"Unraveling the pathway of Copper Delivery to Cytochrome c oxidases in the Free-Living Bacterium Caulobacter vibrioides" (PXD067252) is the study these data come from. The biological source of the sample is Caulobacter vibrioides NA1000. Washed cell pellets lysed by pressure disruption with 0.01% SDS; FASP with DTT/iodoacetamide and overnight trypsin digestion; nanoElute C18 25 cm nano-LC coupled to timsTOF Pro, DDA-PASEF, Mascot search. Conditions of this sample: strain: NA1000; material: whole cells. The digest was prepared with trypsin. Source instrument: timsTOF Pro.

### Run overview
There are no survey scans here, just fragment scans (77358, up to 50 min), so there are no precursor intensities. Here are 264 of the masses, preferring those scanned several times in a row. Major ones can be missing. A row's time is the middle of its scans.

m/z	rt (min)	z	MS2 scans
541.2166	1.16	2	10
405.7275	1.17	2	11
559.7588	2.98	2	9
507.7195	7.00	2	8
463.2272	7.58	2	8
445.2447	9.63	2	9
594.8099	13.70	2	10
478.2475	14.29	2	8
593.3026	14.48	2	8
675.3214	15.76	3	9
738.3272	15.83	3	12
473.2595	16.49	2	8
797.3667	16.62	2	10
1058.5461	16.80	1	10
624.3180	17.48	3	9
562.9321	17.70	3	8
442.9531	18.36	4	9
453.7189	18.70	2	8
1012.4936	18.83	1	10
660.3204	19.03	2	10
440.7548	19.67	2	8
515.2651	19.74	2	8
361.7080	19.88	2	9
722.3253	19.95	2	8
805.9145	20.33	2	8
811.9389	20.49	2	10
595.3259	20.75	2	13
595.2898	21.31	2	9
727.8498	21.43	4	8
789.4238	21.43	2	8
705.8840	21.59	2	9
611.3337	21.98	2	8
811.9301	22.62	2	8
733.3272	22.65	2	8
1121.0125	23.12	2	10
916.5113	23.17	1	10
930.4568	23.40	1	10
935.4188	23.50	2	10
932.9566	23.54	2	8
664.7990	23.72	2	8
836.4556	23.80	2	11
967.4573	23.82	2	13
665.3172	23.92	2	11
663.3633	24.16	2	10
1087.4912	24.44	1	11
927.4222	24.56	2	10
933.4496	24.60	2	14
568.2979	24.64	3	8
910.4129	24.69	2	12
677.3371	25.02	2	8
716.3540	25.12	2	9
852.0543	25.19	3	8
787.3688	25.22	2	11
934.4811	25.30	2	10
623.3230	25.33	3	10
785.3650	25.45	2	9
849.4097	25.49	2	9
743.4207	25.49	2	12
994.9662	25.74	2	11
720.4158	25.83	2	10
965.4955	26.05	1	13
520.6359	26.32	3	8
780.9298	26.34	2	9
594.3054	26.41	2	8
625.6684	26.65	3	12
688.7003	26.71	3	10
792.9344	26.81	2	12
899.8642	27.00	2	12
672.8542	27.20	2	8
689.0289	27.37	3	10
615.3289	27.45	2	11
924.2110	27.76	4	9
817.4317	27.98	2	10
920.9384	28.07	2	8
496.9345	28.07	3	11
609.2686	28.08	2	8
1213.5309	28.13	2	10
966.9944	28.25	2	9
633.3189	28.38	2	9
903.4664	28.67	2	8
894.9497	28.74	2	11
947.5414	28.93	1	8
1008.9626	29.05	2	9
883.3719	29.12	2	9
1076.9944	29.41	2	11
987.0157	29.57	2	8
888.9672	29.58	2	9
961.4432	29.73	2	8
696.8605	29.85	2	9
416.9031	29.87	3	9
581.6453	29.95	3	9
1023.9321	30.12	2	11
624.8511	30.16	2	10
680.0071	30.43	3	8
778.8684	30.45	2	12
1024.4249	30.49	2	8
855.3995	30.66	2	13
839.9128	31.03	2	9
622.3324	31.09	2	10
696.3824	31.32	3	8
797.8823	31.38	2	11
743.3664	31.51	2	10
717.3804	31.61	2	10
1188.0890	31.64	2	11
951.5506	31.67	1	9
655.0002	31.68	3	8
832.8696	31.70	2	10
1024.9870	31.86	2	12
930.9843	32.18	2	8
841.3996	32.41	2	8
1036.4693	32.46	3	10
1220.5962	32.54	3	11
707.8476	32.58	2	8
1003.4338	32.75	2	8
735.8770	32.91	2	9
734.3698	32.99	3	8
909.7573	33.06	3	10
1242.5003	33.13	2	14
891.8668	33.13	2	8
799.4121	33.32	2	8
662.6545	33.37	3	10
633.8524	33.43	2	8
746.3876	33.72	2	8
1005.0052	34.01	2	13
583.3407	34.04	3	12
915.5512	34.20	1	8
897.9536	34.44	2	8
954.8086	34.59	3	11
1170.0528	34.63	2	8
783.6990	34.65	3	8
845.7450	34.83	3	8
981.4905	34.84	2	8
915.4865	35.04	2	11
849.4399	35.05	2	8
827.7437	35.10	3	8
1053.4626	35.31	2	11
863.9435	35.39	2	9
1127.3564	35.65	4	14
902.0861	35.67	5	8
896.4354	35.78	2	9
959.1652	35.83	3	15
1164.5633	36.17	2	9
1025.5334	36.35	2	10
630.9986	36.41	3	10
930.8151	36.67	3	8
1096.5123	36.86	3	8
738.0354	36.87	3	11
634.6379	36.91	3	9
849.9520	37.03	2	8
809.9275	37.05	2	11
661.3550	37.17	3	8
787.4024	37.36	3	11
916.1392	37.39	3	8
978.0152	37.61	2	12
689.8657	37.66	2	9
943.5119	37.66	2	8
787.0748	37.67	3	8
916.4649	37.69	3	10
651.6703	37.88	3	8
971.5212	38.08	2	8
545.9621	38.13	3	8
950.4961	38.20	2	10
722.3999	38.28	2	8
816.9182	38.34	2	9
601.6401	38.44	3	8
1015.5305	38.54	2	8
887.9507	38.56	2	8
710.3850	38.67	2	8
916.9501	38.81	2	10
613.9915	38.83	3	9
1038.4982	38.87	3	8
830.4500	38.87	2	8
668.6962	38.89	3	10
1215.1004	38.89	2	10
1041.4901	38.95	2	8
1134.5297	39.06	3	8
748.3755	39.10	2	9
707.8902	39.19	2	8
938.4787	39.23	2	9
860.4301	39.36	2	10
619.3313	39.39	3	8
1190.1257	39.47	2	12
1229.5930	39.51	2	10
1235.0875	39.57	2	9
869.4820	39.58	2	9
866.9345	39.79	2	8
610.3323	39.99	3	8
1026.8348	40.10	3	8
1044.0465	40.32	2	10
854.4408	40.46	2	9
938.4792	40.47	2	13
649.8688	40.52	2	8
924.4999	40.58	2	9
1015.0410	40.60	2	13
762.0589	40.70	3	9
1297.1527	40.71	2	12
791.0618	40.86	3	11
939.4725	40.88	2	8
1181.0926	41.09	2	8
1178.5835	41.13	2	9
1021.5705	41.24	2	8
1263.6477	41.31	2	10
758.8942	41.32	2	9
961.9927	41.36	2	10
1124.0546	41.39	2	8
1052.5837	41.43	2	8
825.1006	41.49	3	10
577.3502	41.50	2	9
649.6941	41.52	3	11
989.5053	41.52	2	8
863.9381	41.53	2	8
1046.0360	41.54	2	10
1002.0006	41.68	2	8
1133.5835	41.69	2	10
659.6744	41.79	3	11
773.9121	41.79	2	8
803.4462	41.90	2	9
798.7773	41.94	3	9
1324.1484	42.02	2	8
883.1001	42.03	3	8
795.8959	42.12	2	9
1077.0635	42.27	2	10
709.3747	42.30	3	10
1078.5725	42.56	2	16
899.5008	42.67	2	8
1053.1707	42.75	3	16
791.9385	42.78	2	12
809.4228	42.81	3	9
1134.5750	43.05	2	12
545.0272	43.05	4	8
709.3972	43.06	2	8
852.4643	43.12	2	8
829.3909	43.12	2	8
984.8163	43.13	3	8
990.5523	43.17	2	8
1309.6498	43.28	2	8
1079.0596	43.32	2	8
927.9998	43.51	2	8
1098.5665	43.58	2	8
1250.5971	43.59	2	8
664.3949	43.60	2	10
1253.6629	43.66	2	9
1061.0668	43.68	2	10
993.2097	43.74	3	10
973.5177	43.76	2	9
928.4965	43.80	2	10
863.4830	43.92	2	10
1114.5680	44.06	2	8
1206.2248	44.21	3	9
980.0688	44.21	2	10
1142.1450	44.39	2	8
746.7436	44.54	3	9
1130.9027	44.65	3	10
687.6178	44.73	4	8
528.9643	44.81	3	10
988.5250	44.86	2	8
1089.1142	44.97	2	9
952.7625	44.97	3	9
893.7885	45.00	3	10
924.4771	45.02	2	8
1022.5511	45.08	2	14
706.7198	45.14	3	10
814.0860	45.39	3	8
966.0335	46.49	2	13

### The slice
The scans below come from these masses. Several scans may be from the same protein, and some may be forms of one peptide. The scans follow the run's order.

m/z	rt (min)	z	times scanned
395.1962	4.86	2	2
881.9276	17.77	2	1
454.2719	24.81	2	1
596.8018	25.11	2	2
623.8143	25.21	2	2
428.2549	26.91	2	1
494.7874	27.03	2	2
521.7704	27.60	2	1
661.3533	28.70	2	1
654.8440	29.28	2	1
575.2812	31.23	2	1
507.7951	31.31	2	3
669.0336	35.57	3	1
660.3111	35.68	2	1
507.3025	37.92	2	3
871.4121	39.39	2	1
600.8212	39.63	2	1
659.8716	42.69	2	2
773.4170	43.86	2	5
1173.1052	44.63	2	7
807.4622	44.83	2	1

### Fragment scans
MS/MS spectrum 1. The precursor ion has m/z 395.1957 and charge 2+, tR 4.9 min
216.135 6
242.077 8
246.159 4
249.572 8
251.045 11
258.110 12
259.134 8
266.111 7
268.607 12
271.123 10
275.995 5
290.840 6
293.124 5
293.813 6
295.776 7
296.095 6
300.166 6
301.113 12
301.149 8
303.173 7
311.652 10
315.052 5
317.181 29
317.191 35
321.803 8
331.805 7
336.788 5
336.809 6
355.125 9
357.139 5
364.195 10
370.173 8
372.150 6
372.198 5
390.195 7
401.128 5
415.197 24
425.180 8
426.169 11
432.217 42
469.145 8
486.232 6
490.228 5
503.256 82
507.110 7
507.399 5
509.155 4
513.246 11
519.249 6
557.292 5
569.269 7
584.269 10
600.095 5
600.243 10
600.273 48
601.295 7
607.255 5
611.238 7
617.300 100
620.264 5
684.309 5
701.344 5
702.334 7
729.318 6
Best match: ATNADAAR
Estimated probability: 99%
Protein: UDP-N-acetylmuramoylalanine--D-glutamate ligase (murD, B8H096)
Peaks accounted for:
  246.159 y2
  258.110 internal-ADA
  300.166 y3-NH3
  301.113 internal-NAD
  317.191 y3
  372.150 internal-NADA
  415.197 y4-NH3
  432.217 y4
  486.232 y5-NH3
  503.256 y5
  600.273 y6-NH3
  617.300 y6

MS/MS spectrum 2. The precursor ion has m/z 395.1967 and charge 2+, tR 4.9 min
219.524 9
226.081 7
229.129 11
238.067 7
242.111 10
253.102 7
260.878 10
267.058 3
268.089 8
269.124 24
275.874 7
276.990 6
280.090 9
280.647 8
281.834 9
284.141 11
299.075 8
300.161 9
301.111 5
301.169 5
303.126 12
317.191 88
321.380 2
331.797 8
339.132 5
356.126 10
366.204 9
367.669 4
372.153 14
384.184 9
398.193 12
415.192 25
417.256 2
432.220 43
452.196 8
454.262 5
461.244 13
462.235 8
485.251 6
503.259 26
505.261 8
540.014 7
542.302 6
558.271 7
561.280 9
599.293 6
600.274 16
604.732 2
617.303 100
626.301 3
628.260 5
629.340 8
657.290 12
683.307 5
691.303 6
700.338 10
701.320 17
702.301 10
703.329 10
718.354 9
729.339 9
Same precursor as scan 1 and at about the same time. Recurring here: scan 1's y3, y4, y5 and y6.
Best match: ATNADAAR
Estimated probability: 99%
Protein: UDP-N-acetylmuramoylalanine--D-glutamate ligase (murD, B8H096)
Peaks accounted for:
  229.129 y2-NH3
  269.124 b3-H2O
  300.161 y3-NH3
  317.191 y3
  372.153 internal-NADA
  415.192 y4-NH3
  432.220 y4
  485.251 y5-H2O
  503.259 y5
  599.293 y6-H2O
  600.274 y6-NH3
  617.303 y6
  700.338 y7-H2O
  701.320 y7-NH3
  718.354 y7

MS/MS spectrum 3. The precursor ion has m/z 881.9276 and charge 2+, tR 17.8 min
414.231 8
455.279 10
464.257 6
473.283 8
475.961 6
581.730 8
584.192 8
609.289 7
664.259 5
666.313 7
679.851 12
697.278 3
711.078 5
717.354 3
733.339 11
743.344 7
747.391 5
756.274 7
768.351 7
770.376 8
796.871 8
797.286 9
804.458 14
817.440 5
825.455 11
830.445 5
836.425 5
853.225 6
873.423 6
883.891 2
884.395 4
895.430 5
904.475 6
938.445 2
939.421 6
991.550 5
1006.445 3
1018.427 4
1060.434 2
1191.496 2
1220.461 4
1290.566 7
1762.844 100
Best match: GLKN[+0.9840]DHTDGHVDNLAR
Estimated probability: 65%
Protein: Porphyromonas-type peptidyl-arginine deiminase (CCNA_00211, A0A0H3C5E1), if the peptide is right
Peaks accounted for:
  414.231 b4
  473.283 y4
  609.289 y11-NH3²⁺
  666.313 b6
  796.871 y14²⁺
  873.423 parent-NH3²⁺
  939.421 b9
  1290.566 b12
  1762.844 parent

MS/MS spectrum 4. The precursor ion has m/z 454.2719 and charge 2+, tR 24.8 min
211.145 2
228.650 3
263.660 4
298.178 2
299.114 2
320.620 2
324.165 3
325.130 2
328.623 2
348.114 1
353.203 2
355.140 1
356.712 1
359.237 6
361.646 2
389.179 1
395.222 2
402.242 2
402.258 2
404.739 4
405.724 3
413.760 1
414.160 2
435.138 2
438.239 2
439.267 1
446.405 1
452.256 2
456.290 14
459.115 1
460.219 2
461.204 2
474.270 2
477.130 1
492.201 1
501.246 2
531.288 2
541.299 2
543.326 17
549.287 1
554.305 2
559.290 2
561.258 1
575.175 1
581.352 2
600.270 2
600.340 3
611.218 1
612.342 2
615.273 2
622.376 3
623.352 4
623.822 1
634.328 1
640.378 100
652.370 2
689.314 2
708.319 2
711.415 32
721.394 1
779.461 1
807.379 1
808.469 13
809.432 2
Best match: VPAPSPLAR
Estimated probability: 99%
Protein: DNA 3'-5' helicase (addA, A0A0H3CCR6)
Peaks accounted for:
  211.145 internal-PL
  228.650 y4²⁺
  298.178 internal-SPL
  359.237 y3
  404.739 y8²⁺
  439.267 y4-NH3
  456.290 y4
  531.288 b6-H2O
  543.326 y5
  623.352 y6-NH3
  640.378 y6
  711.415 y7
  808.469 y8

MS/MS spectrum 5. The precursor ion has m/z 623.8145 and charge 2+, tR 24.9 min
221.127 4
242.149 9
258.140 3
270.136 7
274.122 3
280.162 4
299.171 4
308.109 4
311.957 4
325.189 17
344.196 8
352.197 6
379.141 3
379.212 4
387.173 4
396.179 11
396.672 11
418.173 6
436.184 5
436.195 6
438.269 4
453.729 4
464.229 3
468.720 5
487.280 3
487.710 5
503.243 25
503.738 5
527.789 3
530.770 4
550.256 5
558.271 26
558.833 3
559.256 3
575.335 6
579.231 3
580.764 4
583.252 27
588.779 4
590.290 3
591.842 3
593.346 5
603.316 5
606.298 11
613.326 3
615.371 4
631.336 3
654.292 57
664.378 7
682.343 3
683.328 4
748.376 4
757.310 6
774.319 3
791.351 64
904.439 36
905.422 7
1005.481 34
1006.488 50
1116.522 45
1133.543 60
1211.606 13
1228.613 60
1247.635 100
Best match: IQTIHAFC[+57.0215]EK
Estimated probability: 99%
Protein: DNA 3'-5' helicase (addA, A0A0H3CCR6)
Peaks accounted for:
  242.149 b2
  258.140 y2-H2O
  308.109 internal-FC[+57.0215]
  325.189 b3-H2O
  352.197 internal-TIH
  379.141 internal-AFC[+57.0215]
  387.173 y6-H2O²⁺
  396.179 y6²⁺
  418.173 y3-H2O
  436.184 y3
  438.269 b4-H2O
  503.243 y8²⁺
  558.271 y9-H2O²⁺
  575.335 b5-H2O
  583.252 y4
  593.346 b5
  654.292 y5
  664.378 b6
  774.319 y6-NH3
  791.351 y6
  904.439 y7
  1005.481 y8
  1116.522 y9-NH3
  1133.543 y9

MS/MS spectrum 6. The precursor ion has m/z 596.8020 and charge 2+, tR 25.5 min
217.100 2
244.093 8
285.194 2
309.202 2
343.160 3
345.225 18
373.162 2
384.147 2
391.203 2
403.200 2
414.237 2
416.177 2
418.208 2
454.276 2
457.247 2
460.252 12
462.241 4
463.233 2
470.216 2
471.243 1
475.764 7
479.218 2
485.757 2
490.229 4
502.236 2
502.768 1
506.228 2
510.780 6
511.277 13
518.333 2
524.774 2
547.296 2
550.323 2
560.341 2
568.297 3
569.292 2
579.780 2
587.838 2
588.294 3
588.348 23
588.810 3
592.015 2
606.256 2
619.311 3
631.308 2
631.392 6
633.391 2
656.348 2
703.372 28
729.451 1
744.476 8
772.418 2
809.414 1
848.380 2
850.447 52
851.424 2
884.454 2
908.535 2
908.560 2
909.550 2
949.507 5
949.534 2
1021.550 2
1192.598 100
Best match: GDAVFDKDLGR
Estimated probability: 99%
Protein: DNA 3'-5' helicase (addA, A0A0H3CCR6)
Peaks accounted for:
  244.093 b3
  343.160 b4
  345.225 y3
  414.237 internal-KDLG
  416.177 b8-NH3²⁺
  460.252 y4
  490.229 b5
  506.228 internal-FDKD
  510.780 y9²⁺
  568.297 y10²⁺
  588.294 parent-NH3²⁺
  588.348 y5
  703.372 y6
  848.380 b8
  850.447 y7
  949.507 y8
  1192.598 parent

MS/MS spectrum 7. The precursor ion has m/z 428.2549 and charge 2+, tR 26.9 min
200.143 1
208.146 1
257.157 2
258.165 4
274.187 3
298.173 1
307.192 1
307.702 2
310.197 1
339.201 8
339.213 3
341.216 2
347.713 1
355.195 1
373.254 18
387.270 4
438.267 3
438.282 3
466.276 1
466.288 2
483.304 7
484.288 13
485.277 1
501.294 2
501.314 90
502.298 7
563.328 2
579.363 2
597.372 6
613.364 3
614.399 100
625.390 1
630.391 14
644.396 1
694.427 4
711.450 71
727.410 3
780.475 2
Best match: GSPLQVVR
Estimated probability: 99%
Protein: Porphyromonas-type peptidyl-arginine deiminase (CCNA_00211, A0A0H3C5E1)
Peaks accounted for:
  257.157 y2-NH3
  274.187 y2
  307.702 y5²⁺
  339.201 internal-PLQ
  341.216 internal-LQV
  347.713 y6-NH3²⁺
  355.195 b4
  373.254 y3
  438.267 internal-PLQV
  483.304 y4-H2O
  484.288 y4-NH3
  501.314 y4
  597.372 y5-NH3
  614.399 y5
  694.427 y6-NH3
  711.450 y6
  780.475 y7-H2O

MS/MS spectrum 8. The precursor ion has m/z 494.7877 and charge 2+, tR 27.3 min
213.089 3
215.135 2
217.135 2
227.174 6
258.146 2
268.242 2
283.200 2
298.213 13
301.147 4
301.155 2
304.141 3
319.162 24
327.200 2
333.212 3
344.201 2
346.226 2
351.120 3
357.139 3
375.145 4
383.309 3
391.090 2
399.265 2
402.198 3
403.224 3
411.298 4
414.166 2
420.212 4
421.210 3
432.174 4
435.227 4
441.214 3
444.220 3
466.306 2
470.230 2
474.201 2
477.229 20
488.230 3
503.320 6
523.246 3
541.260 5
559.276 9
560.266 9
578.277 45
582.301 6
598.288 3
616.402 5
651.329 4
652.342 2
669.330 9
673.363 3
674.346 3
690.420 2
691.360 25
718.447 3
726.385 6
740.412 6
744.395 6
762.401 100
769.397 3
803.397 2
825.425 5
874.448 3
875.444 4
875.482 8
Best match: IIAITGTN[+0.9840]GK
Estimated probability: 95%
Protein: UDP-N-acetylmuramoylalanine--D-glutamate ligase (murD, B8H096)
Peaks accounted for:
  227.174 b2
  298.213 b3
  319.162 y3
  402.198 y4-H2O
  411.298 b4
  420.212 y4
  477.229 y5
  560.266 y6-H2O
  578.277 y6
  673.363 y7-H2O
  674.346 y7-NH3
  691.360 y7
  744.395 y8-H2O
  762.401 y8
  825.425 b9-NH3
  875.482 y9

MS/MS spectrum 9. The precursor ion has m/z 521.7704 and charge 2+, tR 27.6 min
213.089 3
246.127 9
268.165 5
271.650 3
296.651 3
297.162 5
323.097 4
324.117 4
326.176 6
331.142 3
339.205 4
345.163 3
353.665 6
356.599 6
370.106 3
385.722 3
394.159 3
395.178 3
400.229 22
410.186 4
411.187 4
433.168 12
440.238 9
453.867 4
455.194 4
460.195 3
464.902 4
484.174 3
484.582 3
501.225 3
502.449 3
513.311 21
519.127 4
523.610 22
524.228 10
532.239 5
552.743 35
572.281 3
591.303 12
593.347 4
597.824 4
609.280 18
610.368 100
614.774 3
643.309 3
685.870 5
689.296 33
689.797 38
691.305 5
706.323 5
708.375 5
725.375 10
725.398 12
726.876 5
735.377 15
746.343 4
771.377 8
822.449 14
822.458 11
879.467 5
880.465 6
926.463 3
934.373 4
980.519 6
Best match: YGPDPLGAPR
Estimated probability: 99%
Protein: DNA 3'-5' helicase (addA, A0A0H3CCR6)
Peaks accounted for:
  268.165 internal-PLG
  339.205 internal-PLGA
  400.229 y4
  433.168 b4
  440.238 y9²⁺
  513.311 y5
  593.347 y6-NH3
  610.368 y6
  643.309 b6
  708.375 y7-NH3
  725.398 y7
  771.377 b8
  822.449 y8
  879.467 y9
  880.465 y9 13C

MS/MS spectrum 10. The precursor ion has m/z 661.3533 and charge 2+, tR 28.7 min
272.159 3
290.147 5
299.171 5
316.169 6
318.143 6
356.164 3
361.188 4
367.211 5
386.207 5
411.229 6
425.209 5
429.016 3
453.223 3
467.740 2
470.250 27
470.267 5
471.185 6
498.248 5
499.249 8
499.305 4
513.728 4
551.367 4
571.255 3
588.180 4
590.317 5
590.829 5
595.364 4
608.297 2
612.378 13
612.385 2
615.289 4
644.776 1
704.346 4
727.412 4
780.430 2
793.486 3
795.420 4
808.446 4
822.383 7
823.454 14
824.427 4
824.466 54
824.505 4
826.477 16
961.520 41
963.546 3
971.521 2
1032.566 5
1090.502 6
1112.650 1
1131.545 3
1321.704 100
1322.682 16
Best match: AAFAHPDIAPGVR
Estimated probability: 99%
Protein: DNA 3'-5' helicase (addA, A0A0H3CCR6)
Peaks accounted for:
  290.147 b3
  361.188 b4
  453.223 internal-FAHP
  470.250 a5
  498.248 b5
  499.305 y5
  590.317 y11²⁺
  595.364 y6-NH3
  612.385 y6
  727.412 y7
  824.466 y8
  961.520 y9
  1032.566 y10
  1321.704 parent

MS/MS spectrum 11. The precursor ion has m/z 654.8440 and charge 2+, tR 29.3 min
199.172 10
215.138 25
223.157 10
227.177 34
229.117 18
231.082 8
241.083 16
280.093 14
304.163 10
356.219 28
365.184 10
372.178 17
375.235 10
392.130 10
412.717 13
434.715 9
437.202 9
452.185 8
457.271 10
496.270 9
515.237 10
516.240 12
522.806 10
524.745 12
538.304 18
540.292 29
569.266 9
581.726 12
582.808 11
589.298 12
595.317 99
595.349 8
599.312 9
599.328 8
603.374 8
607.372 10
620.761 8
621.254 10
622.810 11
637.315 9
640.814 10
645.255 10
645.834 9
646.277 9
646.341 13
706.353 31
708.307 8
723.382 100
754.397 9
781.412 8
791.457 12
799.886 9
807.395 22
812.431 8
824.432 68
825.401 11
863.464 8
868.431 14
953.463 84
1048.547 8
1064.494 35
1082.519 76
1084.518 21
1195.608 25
Best match: LLEETQGYISR
Estimated probability: 99%
Protein: DNA 3'-5' helicase (addA, A0A0H3CCR6)
Peaks accounted for:
  227.177 b2
  356.219 b3
  372.178 internal-LEE
  375.235 y3
  412.717 y7²⁺
  538.304 y4
  589.298 y10-H2O²⁺
  595.317 y5
  645.834 parent-H2O²⁺
  646.341 parent-NH3²⁺
  706.353 y6-NH3
  723.382 y6
  807.395 y7-NH3
  824.432 y7
  953.463 y8
  1064.494 y9-H2O
  1082.519 y9
  1195.608 y10

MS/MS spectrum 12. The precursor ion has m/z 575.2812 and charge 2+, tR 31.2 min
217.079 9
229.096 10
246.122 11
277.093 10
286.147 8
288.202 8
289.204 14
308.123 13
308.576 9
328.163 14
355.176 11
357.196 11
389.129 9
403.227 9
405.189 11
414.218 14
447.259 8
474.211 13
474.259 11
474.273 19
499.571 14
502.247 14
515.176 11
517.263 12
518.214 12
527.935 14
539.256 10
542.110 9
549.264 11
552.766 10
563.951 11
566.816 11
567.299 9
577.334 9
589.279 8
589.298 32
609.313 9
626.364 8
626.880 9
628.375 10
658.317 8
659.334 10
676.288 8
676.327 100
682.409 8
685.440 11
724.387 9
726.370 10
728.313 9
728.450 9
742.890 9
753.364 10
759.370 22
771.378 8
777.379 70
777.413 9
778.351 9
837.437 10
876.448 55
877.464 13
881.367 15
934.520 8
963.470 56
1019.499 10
Best match: WSVTSDADLR
Estimated probability: 99%
Protein: DNA 3'-5' helicase (addA, A0A0H3CCR6)
Peaks accounted for:
  246.122 a2
  286.147 y5-H2O²⁺
  288.202 y2
  355.176 b3-H2O
  389.129 internal-SDAD
  403.227 y3
  474.273 y4
  589.298 y5
  658.317 y6-H2O
  676.288 b6
  676.327 y6
  759.370 y7-H2O
  777.379 y7
  876.448 y8
  963.470 y9

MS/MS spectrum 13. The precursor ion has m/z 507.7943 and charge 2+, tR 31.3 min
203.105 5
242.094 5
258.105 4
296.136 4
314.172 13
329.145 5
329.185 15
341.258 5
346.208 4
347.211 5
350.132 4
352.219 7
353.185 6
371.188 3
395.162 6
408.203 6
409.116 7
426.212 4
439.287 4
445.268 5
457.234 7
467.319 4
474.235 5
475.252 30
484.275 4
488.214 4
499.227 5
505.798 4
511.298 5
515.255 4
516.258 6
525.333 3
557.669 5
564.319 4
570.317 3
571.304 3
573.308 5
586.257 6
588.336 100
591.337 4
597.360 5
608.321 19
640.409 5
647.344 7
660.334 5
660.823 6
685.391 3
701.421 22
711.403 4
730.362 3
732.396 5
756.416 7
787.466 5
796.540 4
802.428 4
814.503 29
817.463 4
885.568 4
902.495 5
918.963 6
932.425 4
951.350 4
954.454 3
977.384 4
Best match: EALLLEQAK
Estimated probability: 99%
Protein: DNA 3'-5' helicase (addA, A0A0H3CCR6)
Peaks accounted for:
  314.172 b3
  329.145 internal-EQA
  329.185 y3-NH3
  346.208 y3
  475.252 y4
  484.275 internal-LLEQ
  571.304 y5-NH3
  588.336 y5
  701.421 y6
  814.503 y7

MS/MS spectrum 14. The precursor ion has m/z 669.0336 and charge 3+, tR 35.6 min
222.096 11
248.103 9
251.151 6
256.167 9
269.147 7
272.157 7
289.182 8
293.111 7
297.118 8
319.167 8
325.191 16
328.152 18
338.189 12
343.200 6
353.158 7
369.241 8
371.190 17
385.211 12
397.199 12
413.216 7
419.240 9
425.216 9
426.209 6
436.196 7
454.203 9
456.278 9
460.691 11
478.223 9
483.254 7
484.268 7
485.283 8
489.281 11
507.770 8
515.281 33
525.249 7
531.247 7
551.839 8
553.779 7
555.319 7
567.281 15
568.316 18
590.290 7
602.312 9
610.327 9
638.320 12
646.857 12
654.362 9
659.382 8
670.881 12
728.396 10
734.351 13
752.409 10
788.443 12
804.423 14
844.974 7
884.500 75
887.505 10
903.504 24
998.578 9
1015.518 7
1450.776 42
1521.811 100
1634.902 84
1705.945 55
Best match: AEVALAGTSAHLPQGLAVSGR
Estimated probability: 90%
Protein: DNA 3'-5' helicase (addA, A0A0H3CCR6)
Peaks accounted for:
  251.151 internal-HL
  256.167 internal-ALA
  272.157 a3
  319.167 y3
  343.200 a4
  371.190 b4
  419.240 internal-AHLP
  456.278 a5
  484.268 b5
  489.281 y5
  555.319 b6
  646.857 y13²⁺
  659.382 y7
  752.409 y16-H2O²⁺
  844.974 y18-NH3²⁺
  884.500 y9
  1450.776 y15
  1521.811 y16
  1634.902 y17
  1705.945 y18

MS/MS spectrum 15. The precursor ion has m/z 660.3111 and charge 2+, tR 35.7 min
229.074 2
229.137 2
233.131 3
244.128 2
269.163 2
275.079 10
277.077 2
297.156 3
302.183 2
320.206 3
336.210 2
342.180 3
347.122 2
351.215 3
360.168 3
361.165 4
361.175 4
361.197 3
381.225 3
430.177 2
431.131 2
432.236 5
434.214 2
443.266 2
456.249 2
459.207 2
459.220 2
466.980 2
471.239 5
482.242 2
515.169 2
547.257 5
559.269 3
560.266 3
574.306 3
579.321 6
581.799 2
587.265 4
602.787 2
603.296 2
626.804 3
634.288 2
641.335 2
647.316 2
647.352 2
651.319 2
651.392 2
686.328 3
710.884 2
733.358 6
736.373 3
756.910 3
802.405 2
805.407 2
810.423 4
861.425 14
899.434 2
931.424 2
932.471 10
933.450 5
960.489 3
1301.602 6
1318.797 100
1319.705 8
Best match: C[+57.0215]GGLAGAVSDAWR
Estimated probability: 99%
Protein: DNA 3'-5' helicase (addA, A0A0H3CCR6)
Peaks accounted for:
  275.079 b3
  361.197 y2
  432.236 y3
  459.207 b5
  547.257 y4
  559.269 a7
  587.265 b7
  634.288 y5
  651.319 parent-H2O²⁺
  686.328 b8
  733.358 y6
  861.425 y8
  932.471 y9

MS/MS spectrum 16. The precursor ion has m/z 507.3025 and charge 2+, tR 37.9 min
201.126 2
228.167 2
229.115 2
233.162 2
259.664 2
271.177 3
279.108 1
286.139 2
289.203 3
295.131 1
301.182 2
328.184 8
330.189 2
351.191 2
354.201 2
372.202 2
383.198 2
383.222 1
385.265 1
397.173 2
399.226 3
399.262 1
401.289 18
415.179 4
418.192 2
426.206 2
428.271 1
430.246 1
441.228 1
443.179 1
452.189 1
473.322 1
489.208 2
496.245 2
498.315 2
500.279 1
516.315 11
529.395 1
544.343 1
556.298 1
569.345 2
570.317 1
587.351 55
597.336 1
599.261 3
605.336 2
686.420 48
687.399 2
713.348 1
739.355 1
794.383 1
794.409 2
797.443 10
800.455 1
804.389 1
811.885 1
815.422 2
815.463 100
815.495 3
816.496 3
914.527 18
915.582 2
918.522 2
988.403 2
Best match: VVEVADILR
Estimated probability: 99%
Protein: UDP-N-acetylmuramoylalanine--D-glutamate ligase (murD, B8H096)
Peaks accounted for:
  271.177 y2-NH3
  286.139 internal-VAD
  328.184 b3
  399.226 y7-H2O²⁺
  401.289 y3
  415.179 internal-EVAD
  516.315 y4
  569.345 y5-H2O
  570.317 y5-NH3
  587.351 y5
  686.420 y6
  797.443 y7-H2O
  815.463 y7
  914.527 y8

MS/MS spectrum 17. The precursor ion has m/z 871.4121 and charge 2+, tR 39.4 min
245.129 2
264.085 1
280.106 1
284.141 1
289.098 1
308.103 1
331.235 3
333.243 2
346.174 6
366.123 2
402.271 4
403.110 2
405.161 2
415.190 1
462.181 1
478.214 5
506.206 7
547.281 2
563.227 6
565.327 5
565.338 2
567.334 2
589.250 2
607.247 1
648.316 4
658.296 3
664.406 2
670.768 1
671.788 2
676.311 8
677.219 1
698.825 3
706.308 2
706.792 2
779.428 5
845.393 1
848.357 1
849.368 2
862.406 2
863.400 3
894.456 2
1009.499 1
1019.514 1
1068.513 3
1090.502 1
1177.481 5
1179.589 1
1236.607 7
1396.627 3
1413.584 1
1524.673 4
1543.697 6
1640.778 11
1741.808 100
Best match: TPFC[+57.0215]GLGDDDVYALAK
Estimated probability: 99%
Protein: DNA 3'-5' helicase (addA, A0A0H3CCR6)
Peaks accounted for:
  331.235 y3
  346.174 b3
  402.271 y4
  403.110 internal-GDDD
  405.161 internal-PFC[+57.0215]
  462.181 internal-PFC[+57.0215]G
  478.214 a4
  506.206 b4
  563.227 b5
  565.338 y5
  648.316 a6
  658.296 b6-H2O
  664.406 y6
  676.311 b6
  698.825 y13²⁺
  779.428 y7
  848.357 b8
  862.406 parent-H2O²⁺
  894.456 y8
  1009.499 y9
  1177.481 b11
  1179.589 y11
  1236.607 y12
  1396.627 y13
  1524.673 b14
  1543.697 y14
  1640.778 y15
  1741.808 parent

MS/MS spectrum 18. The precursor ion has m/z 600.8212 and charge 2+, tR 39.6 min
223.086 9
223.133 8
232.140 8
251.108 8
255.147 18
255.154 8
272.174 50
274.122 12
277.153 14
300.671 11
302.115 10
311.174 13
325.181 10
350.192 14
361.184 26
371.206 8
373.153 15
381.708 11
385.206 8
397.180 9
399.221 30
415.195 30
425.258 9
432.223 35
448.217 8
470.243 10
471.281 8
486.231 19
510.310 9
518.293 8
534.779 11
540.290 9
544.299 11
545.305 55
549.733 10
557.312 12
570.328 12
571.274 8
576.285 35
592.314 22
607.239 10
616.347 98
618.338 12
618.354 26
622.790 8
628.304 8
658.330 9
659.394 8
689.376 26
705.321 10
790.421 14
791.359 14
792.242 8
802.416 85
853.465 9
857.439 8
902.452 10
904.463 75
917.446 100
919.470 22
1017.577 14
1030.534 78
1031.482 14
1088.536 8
Best match: AVLDWALAEGR
Estimated probability: 99%
Protein: DNA 3'-5' helicase (addA, A0A0H3CCR6)
Peaks accounted for:
  232.140 y2
  302.115 internal-DW
  361.184 y3
  371.206 internal-WAL
  373.153 internal-DWA
  385.206 internal-ALAE
  399.221 b4
  415.195 y4-NH3
  432.223 y4
  486.231 internal-LDWA
  545.305 y5
  592.314 parent-NH3²⁺
  616.347 y6
  802.416 y7
  917.446 y8
  1030.534 y9

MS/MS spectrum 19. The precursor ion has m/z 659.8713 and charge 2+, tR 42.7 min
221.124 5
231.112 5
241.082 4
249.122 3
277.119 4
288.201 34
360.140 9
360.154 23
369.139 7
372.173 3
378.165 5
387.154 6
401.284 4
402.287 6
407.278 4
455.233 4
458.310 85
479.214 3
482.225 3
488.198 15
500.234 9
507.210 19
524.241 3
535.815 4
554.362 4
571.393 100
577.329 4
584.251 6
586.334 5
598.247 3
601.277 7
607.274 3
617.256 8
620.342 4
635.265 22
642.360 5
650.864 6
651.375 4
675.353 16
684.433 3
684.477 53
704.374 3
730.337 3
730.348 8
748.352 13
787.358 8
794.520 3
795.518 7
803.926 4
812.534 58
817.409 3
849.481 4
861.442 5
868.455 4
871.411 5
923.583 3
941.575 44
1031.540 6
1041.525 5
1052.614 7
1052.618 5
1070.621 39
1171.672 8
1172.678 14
Best match: FTEEQIIGILR
Estimated probability: 99%
Protein: Transposase (CCNA_00548, A0A0H3CAT5)
Peaks accounted for:
  221.124 a2
  231.112 b2-H2O
  249.122 b2
  288.201 y2
  360.140 internal-TEE
  360.154 b3-H2O
  378.165 b3
  401.284 y3
  458.310 y4
  479.214 a4
  488.198 internal-TEEQ
  500.234 internal-EEQI
  507.210 b4
  535.815 y9²⁺
  554.362 y5-NH3
  571.393 y5
  577.329 y10-H2O²⁺
  586.334 y10²⁺
  607.274 a5
  617.256 b5-H2O
  635.265 b5
  650.864 parent-H2O²⁺
  684.477 y6
  730.337 b6-H2O
  748.352 b6
  795.518 y7-NH3
  812.534 y7
  861.442 b7
  941.575 y8
  1031.540 b9
  1052.614 y9-H2O
  1070.621 y9
  1171.672 y10

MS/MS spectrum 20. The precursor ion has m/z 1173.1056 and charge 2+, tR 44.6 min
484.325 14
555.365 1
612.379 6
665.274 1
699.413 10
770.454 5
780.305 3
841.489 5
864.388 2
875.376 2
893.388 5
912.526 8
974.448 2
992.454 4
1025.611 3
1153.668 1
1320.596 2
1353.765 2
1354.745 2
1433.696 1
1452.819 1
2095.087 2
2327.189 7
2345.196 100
Best match: YSLEGDDIVAEQIAAASGAPLVR
Estimated probability: 99%
Protein: Porphyromonas-type peptidyl-arginine deiminase (CCNA_00211, A0A0H3C5E1)
Peaks accounted for:
  484.325 y4
  555.365 y5
  612.379 y6
  665.274 b6
  699.413 y7
  770.454 y8
  780.305 b7
  841.489 y9
  875.376 b8-H2O
  893.388 b8
  912.526 y10
  974.448 b9-H2O
  992.454 b9
  1025.611 y11
  1153.668 y12
  1320.596 b12
  1353.765 y14
  1433.696 b13
  1452.819 y15
  2095.087 y21
  2345.196 parent

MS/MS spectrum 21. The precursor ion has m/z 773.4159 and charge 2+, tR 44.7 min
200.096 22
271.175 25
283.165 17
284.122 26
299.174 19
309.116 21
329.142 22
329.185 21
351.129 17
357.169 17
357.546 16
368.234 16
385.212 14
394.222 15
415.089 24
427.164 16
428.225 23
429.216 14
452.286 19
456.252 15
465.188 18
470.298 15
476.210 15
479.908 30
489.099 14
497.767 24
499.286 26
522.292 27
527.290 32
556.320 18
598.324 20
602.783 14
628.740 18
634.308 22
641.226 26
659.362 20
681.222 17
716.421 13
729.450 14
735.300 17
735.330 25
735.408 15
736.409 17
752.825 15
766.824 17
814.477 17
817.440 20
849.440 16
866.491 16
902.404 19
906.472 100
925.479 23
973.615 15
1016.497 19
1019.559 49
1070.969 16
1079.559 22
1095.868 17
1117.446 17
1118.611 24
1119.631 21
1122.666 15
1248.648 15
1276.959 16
Best match: AAGVEVLGDVELFAR
Estimated probability: 90%
Protein: UDP-N-acetylmuramoylalanine--D-glutamate ligase (murD, B8H096)
Peaks accounted for:
  299.174 b4
  527.290 b6
  716.421 y6-H2O
  849.440 y7
  906.472 y8
  1019.559 y9
  1118.611 y10

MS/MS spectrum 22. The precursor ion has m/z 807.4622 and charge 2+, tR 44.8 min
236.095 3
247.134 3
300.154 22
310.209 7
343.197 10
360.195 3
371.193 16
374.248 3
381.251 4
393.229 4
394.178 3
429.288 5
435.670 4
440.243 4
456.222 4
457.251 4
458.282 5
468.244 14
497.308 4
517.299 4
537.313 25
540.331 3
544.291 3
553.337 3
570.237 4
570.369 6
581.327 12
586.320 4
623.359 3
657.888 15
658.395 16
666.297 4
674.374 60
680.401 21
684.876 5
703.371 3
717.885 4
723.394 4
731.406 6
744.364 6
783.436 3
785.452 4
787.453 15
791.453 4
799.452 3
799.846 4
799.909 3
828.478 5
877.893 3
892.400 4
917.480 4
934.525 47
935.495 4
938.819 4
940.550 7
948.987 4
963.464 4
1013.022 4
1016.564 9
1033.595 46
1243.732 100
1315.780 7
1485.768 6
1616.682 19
Best match: GLEAPIVFLPETTVK
Estimated probability: 99%
Protein: DNA 3'-5' helicase (addA, A0A0H3CCR6)
Peaks accounted for:
  300.154 b3
  343.197 a4
  371.193 b4
  381.251 internal-APIV
  468.244 b5
  517.299 y9²⁺
  553.337 a6
  570.369 internal-PIVFL
  581.327 b6
  657.888 y12²⁺
  658.395 y12²⁺ 13C
  674.374 y6
  680.401 b7
  787.453 y7
  917.480 y8-NH3
  934.525 y8
  940.550 b9
  1016.564 y9-NH3
  1033.595 y9
  1243.732 y11

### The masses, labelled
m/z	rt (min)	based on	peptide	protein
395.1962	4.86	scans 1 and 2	ATNADAAR	murD
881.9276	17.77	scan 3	GLKN[+0.9840]DHTDGHVDNLAR (uncertain)	Porphyromonas-type peptidyl-arginine deiminase (A0A0H3C5E1), if the peptide is right
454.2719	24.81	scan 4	VPAPSPLAR	addA
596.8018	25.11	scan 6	GDAVFDKDLGR	addA
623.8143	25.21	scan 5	IQTIHAFC[+57.0215]EK	addA
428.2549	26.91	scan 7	GSPLQVVR	Porphyromonas-type peptidyl-arginine deiminase (A0A0H3C5E1)
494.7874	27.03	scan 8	IIAITGTN[+0.9840]GK	murD
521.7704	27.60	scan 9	YGPDPLGAPR	addA
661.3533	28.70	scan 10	AAFAHPDIAPGVR	addA
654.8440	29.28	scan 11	LLEETQGYISR	addA
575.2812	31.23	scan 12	WSVTSDADLR	addA
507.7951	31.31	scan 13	EALLLEQAK	addA
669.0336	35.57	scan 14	AEVALAGTSAHLPQGLAVSGR	addA
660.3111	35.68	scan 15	C[+57.0215]GGLAGAVSDAWR	addA
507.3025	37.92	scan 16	VVEVADILR	murD
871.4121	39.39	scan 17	TPFC[+57.0215]GLGDDDVYALAK	addA
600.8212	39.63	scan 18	AVLDWALAEGR	addA
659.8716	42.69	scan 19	FTEEQIIGILR	Transposase (A0A0H3CAT5)
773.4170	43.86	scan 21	AAGVEVLGDVELFAR	murD
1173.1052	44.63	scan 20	YSLEGDDIVAEQIAAASGAPLVR	Porphyromonas-type peptidyl-arginine deiminase (A0A0H3C5E1)
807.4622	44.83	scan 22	GLEAPIVFLPETTVK	addA

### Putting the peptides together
- Scans 1, 2, 8, 16 and 21: 4 peptides of UDP-N-acetylmuramoylalanine--D-glutamate ligase (murD, B8H096). These scans cover residues 91-105, 118-127, 275-283 and 344-351 of its 471 residues.
- Scans 4, 5, 6, 9, 10, 11, 12, 13, 14, 15, 17, 18 and 22: 13 peptides of DNA 3'-5' helicase (addA, A0A0H3CCR6). These scans cover residues 70-79, 117-126, 208-220, 313-321, 457-467, 577-587, 660-675, 700-710, 801-815, 898-910, 922-931, 971-979 and 1052-1072 of its 1153 residues.
- Scans 7 and 20: 2 peptides of Porphyromonas-type peptidyl-arginine deiminase (CCNA_00211, A0A0H3C5E1). These scans cover residues 114-136 and 247-254 of its 335 residues. Scan 3 may belong here too.